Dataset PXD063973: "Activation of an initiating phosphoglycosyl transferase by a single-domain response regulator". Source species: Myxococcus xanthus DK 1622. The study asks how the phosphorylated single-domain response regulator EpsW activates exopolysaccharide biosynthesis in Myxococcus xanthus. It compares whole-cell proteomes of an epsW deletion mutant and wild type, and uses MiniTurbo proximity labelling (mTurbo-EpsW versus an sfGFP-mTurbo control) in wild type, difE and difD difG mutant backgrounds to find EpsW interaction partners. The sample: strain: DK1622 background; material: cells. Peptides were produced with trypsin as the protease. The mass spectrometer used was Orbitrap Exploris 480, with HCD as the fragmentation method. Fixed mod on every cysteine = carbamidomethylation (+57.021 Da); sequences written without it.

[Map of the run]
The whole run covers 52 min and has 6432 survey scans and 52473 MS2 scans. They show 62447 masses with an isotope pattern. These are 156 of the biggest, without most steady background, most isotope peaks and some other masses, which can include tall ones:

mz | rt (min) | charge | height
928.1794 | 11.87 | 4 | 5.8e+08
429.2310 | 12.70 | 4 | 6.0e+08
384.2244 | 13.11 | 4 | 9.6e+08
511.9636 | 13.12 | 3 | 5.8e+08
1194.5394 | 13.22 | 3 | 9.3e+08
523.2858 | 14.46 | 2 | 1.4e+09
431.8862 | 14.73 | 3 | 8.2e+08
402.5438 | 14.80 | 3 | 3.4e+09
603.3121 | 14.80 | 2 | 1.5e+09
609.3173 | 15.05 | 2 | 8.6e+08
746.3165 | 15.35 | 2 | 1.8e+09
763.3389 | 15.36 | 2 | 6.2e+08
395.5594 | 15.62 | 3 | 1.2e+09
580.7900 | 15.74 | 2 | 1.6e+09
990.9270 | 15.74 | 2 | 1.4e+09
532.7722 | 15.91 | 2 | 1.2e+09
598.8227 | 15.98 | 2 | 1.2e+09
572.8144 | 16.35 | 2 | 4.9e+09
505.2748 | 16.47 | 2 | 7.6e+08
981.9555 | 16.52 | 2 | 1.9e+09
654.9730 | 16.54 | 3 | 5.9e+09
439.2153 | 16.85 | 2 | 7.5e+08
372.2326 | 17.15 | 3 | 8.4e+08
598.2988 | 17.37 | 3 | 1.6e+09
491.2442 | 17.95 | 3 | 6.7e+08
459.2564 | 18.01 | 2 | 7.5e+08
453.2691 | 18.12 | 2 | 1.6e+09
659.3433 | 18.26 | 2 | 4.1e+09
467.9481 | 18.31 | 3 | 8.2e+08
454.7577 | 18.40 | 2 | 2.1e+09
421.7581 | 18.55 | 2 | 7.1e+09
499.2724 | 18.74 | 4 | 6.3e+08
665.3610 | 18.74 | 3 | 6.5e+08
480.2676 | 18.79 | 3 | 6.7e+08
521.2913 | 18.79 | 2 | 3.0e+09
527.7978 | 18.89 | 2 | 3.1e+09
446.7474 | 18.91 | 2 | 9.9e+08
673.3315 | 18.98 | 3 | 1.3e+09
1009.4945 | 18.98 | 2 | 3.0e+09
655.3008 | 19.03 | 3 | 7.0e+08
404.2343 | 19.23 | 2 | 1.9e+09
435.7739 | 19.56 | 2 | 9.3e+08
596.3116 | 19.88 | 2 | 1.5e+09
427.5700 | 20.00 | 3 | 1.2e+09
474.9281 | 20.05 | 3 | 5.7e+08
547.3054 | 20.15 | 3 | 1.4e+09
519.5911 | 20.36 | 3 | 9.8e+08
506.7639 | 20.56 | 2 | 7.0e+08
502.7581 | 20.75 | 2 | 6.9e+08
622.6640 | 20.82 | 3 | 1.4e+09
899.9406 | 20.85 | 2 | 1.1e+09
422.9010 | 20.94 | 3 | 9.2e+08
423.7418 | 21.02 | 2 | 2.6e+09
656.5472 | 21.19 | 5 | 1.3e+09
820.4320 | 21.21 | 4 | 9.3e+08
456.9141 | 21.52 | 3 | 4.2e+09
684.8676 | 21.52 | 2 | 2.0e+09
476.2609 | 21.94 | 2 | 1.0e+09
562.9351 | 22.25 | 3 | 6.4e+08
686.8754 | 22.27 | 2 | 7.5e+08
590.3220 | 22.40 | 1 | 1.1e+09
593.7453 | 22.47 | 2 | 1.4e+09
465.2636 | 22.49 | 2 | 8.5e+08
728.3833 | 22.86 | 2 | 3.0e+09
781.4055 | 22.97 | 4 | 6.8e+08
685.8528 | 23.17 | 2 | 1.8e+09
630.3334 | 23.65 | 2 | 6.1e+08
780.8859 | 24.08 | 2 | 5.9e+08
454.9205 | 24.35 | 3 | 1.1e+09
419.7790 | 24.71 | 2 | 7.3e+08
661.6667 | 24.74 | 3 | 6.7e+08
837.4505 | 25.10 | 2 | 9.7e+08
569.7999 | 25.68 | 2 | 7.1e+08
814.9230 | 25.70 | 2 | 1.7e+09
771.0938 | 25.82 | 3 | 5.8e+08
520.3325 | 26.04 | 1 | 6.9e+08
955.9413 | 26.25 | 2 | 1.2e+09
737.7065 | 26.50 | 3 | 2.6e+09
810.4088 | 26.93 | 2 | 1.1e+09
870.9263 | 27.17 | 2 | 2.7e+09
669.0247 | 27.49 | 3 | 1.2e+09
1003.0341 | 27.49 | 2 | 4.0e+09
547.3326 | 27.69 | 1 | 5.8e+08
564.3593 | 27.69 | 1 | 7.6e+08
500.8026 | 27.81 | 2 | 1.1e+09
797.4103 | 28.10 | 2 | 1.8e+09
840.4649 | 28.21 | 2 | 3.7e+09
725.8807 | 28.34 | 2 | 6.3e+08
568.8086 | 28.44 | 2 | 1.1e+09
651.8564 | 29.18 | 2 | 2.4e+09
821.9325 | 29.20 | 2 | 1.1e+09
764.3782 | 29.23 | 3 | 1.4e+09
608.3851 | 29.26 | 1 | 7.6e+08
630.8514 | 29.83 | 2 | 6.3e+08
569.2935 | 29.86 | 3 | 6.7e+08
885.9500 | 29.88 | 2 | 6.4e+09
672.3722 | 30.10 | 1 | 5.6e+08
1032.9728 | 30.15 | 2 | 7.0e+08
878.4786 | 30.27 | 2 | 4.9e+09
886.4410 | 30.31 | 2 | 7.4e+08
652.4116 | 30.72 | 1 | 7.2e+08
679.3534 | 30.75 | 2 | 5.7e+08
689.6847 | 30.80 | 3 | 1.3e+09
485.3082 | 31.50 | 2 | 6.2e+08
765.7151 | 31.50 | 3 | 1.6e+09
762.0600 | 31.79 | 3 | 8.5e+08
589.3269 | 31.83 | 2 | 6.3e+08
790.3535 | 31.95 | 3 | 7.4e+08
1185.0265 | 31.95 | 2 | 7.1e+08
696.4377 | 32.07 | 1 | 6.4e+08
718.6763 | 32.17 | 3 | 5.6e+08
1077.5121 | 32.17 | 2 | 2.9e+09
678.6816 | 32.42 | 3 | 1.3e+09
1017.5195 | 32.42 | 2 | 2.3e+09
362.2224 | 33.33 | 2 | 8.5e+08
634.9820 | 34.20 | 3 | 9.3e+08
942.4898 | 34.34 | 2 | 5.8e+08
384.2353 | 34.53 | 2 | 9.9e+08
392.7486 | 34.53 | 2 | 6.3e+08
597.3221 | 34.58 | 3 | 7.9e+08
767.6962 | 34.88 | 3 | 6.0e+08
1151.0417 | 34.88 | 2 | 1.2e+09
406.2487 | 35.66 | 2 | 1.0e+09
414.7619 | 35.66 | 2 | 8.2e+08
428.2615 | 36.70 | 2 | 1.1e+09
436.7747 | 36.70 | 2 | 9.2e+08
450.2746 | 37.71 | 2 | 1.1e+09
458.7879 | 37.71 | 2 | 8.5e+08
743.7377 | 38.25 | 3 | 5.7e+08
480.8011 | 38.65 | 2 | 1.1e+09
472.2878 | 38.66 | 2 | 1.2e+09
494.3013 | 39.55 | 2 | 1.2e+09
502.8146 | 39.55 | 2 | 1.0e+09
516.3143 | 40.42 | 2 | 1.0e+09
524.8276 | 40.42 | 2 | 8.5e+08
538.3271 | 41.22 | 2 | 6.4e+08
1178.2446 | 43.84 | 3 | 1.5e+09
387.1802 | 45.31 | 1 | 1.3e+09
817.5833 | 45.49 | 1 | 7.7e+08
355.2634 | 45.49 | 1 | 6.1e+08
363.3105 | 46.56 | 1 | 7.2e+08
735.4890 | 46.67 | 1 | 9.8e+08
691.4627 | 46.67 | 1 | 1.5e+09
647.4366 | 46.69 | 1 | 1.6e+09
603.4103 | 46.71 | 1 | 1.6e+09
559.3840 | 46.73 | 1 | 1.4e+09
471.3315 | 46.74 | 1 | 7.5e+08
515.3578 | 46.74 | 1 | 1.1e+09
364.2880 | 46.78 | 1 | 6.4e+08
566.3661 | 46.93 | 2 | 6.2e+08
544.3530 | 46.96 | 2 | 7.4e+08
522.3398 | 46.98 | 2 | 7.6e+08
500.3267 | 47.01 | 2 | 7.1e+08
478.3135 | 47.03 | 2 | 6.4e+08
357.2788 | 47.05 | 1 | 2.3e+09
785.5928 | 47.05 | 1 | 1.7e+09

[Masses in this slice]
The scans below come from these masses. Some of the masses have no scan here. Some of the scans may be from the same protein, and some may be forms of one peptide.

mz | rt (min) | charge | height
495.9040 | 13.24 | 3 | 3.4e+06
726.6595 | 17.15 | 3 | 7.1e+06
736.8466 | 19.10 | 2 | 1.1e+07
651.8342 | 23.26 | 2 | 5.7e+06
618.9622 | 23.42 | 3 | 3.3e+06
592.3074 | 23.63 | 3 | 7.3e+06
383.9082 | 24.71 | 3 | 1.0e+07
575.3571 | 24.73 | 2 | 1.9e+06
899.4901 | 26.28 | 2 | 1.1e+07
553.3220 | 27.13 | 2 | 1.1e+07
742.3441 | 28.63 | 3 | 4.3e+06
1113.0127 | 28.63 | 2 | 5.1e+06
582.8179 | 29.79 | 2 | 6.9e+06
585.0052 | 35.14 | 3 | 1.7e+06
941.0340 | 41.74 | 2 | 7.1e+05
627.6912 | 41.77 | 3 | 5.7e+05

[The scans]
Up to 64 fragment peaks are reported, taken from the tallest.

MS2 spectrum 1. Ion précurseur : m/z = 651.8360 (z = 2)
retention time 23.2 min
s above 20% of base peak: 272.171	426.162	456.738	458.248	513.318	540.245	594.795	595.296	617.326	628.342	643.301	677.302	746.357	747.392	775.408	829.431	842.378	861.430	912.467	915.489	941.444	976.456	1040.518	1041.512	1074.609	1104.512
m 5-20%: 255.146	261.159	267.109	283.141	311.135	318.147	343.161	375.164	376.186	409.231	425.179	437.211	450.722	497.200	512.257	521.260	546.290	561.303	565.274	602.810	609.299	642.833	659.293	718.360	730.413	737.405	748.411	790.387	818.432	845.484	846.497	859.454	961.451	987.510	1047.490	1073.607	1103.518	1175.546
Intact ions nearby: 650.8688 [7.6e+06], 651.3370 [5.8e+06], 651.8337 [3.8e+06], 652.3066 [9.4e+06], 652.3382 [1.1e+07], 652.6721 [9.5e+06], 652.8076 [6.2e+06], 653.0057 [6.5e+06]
Candidate: IFEHFDQLPR with an M+1 precursor, 0.90
Matched peaks: 272.171 y2 | 513.318 y4 | 628.342 y5 | 775.408 y6 | 912.467 y7 | 456.738 y7^2+ | 1041.512 y8 | 521.260 y8^2+ | 594.795 y9^2+ | 261.159 b2 | 255.146 y2-NH3 | 512.257 y8-H2O^2+ | 595.296 y9^2+ isotope
Another precursor seems to contribute: NALHGYEGVVPASVTVGER [z=3] - 561.303 y5 | 818.432 y8 | 842.378 b8 | 915.489 y9 | 941.444 b9 | 1040.518 b10

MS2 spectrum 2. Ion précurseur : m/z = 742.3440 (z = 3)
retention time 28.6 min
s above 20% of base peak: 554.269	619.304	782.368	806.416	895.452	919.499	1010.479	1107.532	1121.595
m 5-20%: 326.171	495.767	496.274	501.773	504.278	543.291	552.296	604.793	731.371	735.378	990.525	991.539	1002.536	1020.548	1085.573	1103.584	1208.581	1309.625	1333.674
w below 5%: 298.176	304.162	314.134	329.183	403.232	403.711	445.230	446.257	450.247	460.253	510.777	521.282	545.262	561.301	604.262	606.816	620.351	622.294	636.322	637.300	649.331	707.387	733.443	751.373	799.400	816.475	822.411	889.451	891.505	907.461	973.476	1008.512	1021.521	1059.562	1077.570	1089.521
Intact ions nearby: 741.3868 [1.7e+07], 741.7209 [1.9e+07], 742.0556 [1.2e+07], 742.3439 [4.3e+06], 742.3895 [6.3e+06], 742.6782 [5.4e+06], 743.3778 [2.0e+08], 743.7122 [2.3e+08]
Candidate: APGLEPYAMTENEATEAFQR, 0.90
Matched peaks: 450.247 y3 | 521.282 y4 | 751.373 y6 | 822.411 y7 | 799.400 b8

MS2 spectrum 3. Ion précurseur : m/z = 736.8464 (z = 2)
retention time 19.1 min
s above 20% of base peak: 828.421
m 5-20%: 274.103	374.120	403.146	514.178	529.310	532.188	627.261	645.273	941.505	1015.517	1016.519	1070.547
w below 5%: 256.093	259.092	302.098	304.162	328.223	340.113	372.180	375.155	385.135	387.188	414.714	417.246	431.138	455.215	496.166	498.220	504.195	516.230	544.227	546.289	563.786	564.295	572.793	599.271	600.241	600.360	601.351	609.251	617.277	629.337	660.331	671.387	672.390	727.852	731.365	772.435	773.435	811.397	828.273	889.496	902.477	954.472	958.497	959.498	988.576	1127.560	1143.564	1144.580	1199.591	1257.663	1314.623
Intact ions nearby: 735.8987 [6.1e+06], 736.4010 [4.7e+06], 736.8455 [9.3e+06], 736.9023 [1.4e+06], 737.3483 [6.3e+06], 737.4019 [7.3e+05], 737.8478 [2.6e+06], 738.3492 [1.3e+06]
Candidate: TGDEELPANELER, 0.99
Matched peaks: 304.162 y2 | 417.246 y3 | 546.289 y4 | 660.331 y5 | 731.365 y6 | 828.421 y7 | 414.714 y7^2+ | 941.505 y8 | 1070.547 y9 | 1199.591 y10 | 1314.623 y11 | 274.103 b3 | 403.146 b4 | 532.188 b5 | 645.273 b6 | 811.397 y7-NH3 | 256.093 b3-H2O | 385.135 b4-H2O | 514.178 b5-H2O | 627.261 b6-H2O | 504.195 a5 | 617.277 a6 | 259.092 internal EE | 302.098 internal GDE | 374.120 internal DEE | 431.138 internal GDEE
Another precursor seems to contribute: TLLQGGETAAPGTVR [z=2] - 328.223 b3 | 529.310 y5 | 671.387 y7 | 772.435 y8 | 958.497 y10 | 1015.517 y11

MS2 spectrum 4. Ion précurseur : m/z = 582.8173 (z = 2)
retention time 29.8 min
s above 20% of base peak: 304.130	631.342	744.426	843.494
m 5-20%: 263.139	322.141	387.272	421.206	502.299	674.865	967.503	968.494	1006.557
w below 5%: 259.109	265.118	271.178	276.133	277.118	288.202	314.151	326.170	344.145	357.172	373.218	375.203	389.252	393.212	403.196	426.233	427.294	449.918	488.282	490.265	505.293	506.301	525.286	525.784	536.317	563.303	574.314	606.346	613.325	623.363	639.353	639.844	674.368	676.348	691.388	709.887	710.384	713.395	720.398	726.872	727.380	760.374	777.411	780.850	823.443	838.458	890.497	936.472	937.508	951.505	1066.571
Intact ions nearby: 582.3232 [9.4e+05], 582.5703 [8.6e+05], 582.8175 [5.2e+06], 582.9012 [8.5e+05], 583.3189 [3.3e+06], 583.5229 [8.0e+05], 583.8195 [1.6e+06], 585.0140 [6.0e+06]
Candidate: GTYVLEDVLR, 0.99
Matched peaks: 288.202 y2 | 387.272 y3 | 502.299 y4 | 631.342 y5 | 744.426 y6 | 843.494 y7 | 1006.557 y8 | 322.141 b3 | 421.206 b4 | 271.178 y2-NH3 | 613.325 y5-H2O | 304.130 b3-H2O | 403.196 b4-H2O | 393.212 a4 | 263.139 internal YV | 265.118 internal TY | 344.145 internal EDV

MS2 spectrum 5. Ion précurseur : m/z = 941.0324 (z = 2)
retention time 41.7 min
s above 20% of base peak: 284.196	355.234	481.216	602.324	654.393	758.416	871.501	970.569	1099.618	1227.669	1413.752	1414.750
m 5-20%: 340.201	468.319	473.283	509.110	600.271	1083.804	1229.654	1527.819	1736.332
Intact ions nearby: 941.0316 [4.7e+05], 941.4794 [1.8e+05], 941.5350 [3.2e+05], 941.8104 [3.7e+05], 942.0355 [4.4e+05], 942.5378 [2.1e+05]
Candidate: VIAALWQEVLGVEQVAR, 0.99
Matched peaks: 473.283 y4 | 602.324 y5 | 758.416 y7 | 871.501 y8 | 970.569 y9 | 1099.618 y10 | 1227.669 y11 | 1413.752 y12 | 284.196 b3 | 355.234 b4 | 468.319 b5 | 654.393 b6 | 1414.750 y12 isotope

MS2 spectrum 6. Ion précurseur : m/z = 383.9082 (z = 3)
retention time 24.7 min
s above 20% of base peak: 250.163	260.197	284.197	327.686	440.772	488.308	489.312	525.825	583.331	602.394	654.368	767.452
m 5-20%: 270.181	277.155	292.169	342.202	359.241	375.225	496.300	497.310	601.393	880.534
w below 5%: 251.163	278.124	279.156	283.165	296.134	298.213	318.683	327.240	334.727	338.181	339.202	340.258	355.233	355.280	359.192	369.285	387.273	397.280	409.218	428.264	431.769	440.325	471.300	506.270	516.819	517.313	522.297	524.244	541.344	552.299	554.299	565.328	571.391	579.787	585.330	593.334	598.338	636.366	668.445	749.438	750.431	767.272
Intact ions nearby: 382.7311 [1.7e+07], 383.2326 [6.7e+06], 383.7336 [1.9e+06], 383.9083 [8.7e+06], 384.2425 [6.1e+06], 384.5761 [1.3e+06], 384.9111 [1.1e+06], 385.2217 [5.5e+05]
Candidate: VGLLLASHLAR, 0.99
Matched peaks: 359.241 y3 | 496.300 y4 | 583.331 y5 | 292.169 y5^2+ | 654.368 y6 | 327.686 y6^2+ | 767.452 y7 | 880.534 y8 | 440.772 y8^2+ | 497.310 y9^2+ | 525.825 y10^2+ | 270.181 b3 | 488.308 b10^2+ | 283.165 y5-H2O^2+ | 318.683 y6-H2O^2+ | 749.438 y7-H2O | 750.431 y7-NH3 | 375.225 y7-H2O^2+ | 431.769 y8-H2O^2+ | 516.819 y10-H2O^2+ | 517.313 y10-NH3^2+ | 278.124 internal ASH-H2O | 284.197 internal GLL | 296.134 internal ASH | 298.213 internal LLA | 338.181 internal SHL | 340.258 internal LLL | 397.280 internal GLLL | 409.218 internal LASH

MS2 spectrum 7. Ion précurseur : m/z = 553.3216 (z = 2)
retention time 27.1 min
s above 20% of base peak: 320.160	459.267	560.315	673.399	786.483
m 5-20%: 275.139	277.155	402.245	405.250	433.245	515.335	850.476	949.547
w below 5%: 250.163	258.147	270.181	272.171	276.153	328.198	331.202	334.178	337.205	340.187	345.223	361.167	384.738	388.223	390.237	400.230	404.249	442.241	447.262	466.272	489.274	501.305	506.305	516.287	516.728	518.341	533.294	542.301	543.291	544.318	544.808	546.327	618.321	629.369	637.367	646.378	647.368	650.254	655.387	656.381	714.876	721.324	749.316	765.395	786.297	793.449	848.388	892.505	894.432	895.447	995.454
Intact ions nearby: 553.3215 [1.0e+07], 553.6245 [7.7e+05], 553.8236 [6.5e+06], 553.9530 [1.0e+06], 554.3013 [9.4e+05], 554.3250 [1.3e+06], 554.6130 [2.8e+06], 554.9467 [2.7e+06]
Candidate: GVYLITGGLGR, 0.99
Matched peaks: 345.223 y3 | 402.245 y4 | 459.267 y5 | 560.315 y6 | 673.399 y7 | 337.205 y7^2+ | 786.483 y8 | 949.547 y9 | 320.160 b3 | 433.245 b4 | 546.327 b5 | 328.198 y3-NH3 | 442.241 y5-NH3 | 542.301 y6-H2O | 543.291 y6-NH3 | 655.387 y7-H2O | 384.738 y8-H2O^2+ | 466.272 y9-H2O^2+ | 629.369 b6-H2O | 405.250 a4 | 544.318 p-H2O^2+ | 544.808 p-NH3^2+ | 277.155 internal YL | 390.237 internal YLI
Another precursor seems to contribute: ETDAGHGVVFLEGLSK [z=3] - 404.249 y4 | 533.294 y5 | 646.378 y6 | 793.449 y7

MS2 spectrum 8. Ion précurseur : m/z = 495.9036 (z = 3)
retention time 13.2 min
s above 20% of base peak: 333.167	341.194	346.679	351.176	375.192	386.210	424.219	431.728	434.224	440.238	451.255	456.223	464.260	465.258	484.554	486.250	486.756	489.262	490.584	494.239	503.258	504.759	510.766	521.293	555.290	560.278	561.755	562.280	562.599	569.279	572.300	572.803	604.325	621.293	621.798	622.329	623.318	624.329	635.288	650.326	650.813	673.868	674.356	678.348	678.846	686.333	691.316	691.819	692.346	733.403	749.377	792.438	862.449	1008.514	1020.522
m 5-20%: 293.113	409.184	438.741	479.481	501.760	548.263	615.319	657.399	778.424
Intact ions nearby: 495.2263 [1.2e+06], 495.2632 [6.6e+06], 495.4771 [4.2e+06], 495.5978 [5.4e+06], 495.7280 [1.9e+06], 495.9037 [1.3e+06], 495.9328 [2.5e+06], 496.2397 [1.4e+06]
Candidate: NAYEETKFQAER, 0.99
Matched peaks: 503.258 y4 | 650.326 y5 | 778.424 y6 | 440.238 y7^2+ | 1008.514 y8 | 504.759 y8^2+ | 569.279 y9^2+ | 650.813 y10^2+ | 686.333 y11^2+ | 862.449 y7-NH3 | 431.728 y7-NH3^2+ | 560.278 y9-H2O^2+

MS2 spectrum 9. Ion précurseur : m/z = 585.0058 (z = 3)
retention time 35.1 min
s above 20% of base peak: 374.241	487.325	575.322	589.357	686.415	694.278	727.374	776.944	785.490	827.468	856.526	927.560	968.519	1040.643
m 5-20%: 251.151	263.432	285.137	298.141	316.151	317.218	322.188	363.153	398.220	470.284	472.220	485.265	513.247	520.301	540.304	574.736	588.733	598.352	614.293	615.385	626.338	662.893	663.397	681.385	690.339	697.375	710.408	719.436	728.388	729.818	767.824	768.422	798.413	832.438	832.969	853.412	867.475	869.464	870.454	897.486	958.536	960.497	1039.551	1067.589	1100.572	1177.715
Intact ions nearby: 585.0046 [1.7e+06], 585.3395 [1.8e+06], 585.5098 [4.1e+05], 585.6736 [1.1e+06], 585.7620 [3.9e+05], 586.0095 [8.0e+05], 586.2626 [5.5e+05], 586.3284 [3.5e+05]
Candidate: VTDIFHLAAVAQLGVAK, 0.99
Matched peaks: 317.218 y3 | 374.241 y4 | 487.325 y5 | 615.385 y6 | 686.415 y7 | 785.490 y8 | 856.526 y9 | 927.560 y10 | 1040.643 y11 | 1177.715 y12 | 589.357 y12^2+ | 662.893 y13^2+ | 719.436 y14^2+ | 776.944 y15^2+ | 827.468 y16^2+ | 316.151 b3 | 897.486 b8 | 968.519 b9 | 1067.589 b10 | 768.422 b15^2+ | 598.352 y6-NH3 | 298.141 b3-H2O | 681.385 b13-H2O^2+ | 251.151 internal HL | 285.137 internal FH | 322.188 internal HLA | 398.220 internal IFH | 513.247 internal DIFH | 663.397 y13^2+ isotope

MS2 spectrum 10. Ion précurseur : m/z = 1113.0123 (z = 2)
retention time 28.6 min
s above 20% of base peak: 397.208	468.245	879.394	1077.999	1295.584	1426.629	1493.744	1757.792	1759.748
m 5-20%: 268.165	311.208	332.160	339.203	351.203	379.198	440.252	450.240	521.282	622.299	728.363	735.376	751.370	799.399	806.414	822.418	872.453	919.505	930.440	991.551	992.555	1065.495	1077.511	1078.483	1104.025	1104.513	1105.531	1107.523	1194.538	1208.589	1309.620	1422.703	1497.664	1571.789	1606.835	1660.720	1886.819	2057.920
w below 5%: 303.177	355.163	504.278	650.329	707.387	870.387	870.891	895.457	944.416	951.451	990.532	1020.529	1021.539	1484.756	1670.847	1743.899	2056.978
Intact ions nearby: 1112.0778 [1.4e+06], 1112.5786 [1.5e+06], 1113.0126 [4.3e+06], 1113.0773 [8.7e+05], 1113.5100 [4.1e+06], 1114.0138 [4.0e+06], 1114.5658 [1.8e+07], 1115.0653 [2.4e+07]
Same neutral mass as scan 2, in a different charge state and at about the same time. The peaks in common include scan 2's b8, y3, y4, y6 and y7.
Candidate: APGLEPYAMTENEATEAFQR, 0.99
Matched peaks: 303.177 y2 | 450.240 y3 | 521.282 y4 | 650.329 y5 | 751.370 y6 | 822.418 y7 | 951.451 y8 | 1065.495 y9 | 1194.538 y10 | 1295.584 y11 | 1426.629 y12 | 1497.664 y13 | 1660.720 y14 | 1757.792 y15 | 879.394 y15^2+ | 1886.819 y16 | 339.203 b4 | 468.245 b5 | 728.363 b7 | 799.399 b8 | 930.440 b9 | 870.387 y15-H2O^2+ | 870.891 y15-NH3^2+ | 311.208 a4 | 440.252 a5 | 268.165 internal PGL | 332.160 internal PYA | 397.208 internal PGLE

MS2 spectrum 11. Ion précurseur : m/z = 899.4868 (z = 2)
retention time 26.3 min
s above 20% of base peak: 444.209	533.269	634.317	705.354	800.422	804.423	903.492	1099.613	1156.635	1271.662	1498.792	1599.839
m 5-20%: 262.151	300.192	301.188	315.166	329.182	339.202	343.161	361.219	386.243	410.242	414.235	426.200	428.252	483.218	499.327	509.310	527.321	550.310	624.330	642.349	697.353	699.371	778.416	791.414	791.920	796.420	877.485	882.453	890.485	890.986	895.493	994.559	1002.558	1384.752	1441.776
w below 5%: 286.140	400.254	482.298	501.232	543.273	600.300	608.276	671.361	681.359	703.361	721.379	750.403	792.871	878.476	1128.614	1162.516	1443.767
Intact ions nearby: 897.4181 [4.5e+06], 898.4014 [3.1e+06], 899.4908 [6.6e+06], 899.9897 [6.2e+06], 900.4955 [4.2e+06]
Candidate: VVTGGLDGPVVVATGDVSR, 0.99
Matched peaks: 262.151 y2 | 361.219 y3 | 533.269 y5 | 634.317 y6 | 705.354 y7 | 804.423 y8 | 903.492 y9 | 1002.558 y10 | 1099.613 y11 | 550.310 y11^2+ | 1156.635 y12 | 1271.662 y13 | 1384.752 y14 | 1441.776 y15 | 1498.792 y16 | 1599.839 y17 | 800.422 y17^2+ | 300.192 b3 | 414.235 b5 | 527.321 b6 | 642.349 b7 | 699.371 b8 | 796.420 b9 | 895.493 b10 | 994.559 b11 | 791.414 y17-H2O^2+ | 339.202 b4-H2O | 509.310 b6-H2O | 681.359 b8-H2O | 778.416 b9-H2O | 877.485 b10-H2O | 386.243 a5 | 499.327 a6 | 890.485 p-H2O^2+ | 890.986 p-NH3^2+ | 286.140 internal GLD | 315.166 internal VTGG | 329.182 internal TGGL | 343.161 internal GGLD | 791.920 y17-H2O^2+ isotope

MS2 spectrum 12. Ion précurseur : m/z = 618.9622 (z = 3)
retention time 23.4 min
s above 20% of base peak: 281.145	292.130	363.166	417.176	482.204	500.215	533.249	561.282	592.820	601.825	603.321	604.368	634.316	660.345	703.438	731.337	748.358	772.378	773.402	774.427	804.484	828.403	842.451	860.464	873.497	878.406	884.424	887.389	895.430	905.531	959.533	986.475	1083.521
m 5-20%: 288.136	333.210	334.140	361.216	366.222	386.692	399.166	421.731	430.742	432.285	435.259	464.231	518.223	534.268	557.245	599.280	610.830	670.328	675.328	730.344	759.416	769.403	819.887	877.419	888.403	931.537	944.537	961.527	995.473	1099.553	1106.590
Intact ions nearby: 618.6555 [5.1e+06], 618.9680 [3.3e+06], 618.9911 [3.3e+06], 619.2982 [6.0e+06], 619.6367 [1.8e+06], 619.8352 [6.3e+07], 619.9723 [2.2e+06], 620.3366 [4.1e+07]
Candidate: AQGNTFHLVDPNPMSAR, 0.90
Matched peaks: 464.231 y4 | 561.282 y5 | 281.145 y5^2+ | 675.328 y6 | 772.378 y7 | 386.692 y7^2+ | 986.475 y9 | 1099.553 y10 | 828.403 y15^2+ | 1083.521 b10 | 819.887 y15-NH3^2+ | 363.166 internal NTF

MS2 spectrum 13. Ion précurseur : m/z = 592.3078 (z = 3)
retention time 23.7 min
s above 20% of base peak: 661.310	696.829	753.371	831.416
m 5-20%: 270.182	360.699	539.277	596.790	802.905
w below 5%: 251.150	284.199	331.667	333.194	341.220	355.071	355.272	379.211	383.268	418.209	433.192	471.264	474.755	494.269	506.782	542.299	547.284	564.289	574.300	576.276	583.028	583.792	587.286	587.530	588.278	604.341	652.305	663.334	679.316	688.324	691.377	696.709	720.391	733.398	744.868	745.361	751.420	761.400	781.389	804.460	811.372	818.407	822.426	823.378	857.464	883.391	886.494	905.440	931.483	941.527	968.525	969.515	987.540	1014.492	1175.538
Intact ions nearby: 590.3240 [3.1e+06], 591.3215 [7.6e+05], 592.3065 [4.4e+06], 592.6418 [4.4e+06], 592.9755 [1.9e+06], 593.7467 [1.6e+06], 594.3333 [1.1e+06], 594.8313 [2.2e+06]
Candidate: LGVIAEDELDRGQGFR, 0.99
Matched peaks: 379.211 y3 | 564.289 y5 | 720.391 y6 | 360.699 y6^2+ | 418.209 y7^2+ | 474.755 y8^2+ | 539.277 y9^2+ | 596.790 y10^2+ | 661.310 y11^2+ | 696.829 y12^2+ | 753.371 y13^2+ | 802.905 y14^2+ | 831.416 y15^2+ | 270.182 b3 | 383.268 b4 | 931.483 y8-NH3 | 1175.538 y10-NH3 | 588.278 y10-NH3^2+ | 652.305 y11-H2O^2+ | 355.272 a4 | 284.199 internal VIA | 341.220 internal GVIA

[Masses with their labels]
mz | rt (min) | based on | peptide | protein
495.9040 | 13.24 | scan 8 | NAYEETKFQAER | Thioester reductase (TE) domain-containing protein (Q1D7Z4)
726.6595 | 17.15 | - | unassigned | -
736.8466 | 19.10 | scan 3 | TGDEELPANELER | Polyketide synthase type I (Q1D6B7)
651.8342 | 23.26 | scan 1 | IFEHFDQLPR with an M+1 precursor | Tetratricopeptide repeat protein (Q1D2U5)
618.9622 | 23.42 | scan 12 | AQGNTFHLVDPNPMSAR | Thioester reductase (TE) domain-containing protein (Q1D7Z4)
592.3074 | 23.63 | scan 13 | LGVIAEDELDRGQGFR | Thioester reductase (TE) domain-containing protein (Q1D7Z4)
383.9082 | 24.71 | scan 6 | VGLLLASHLAR | Polyketide synthase type I (Q1D6B7)
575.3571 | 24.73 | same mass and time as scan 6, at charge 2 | VGLLLASHLAR | Polyketide synthase type I (Q1D6B7)
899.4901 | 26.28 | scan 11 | VVTGGLDGPVVVATGDVSR | Polyketide synthase type I (Q1D6B7)
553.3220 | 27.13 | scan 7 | GVYLITGGLGR | Polyketide synthase type I (Q1D6B7)
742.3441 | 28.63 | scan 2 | APGLEPYAMTENEATEAFQR | Polyketide synthase type I (Q1D6B7)
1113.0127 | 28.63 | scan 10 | APGLEPYAMTENEATEAFQR | Polyketide synthase type I (Q1D6B7)
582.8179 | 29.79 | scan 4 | GTYVLEDVLR | Polyketide synthase type I (Q1D6B7)
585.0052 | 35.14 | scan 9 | VTDIFHLAAVAQLGVAK | Thioester reductase (TE) domain-containing protein (Q1D7Z4)
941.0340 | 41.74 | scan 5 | VIAALWQEVLGVEQVAR | Polyketide synthase type I (Q1D6B7)
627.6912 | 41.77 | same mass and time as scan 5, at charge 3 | VIAALWQEVLGVEQVAR | Polyketide synthase type I (Q1D6B7)

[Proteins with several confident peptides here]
- Scans 2, 3, 4, 5, 6, 7, 10 and 11: 7 peptides of Polyketide synthase type I (MXAN_3619, Q1D6B7). These scans cover residues 1197-1218, 1331-1340, 1406-1444 and 1465-1494 of its 1580 residues.
- Scans 8, 9, 12 and 13: 4 peptides of Thioester reductase (TE) domain-containing protein (MXAN_3020, Q1D7Z4). These scans cover residues 89-105, 145-172 and 253-269 of its 380 residues.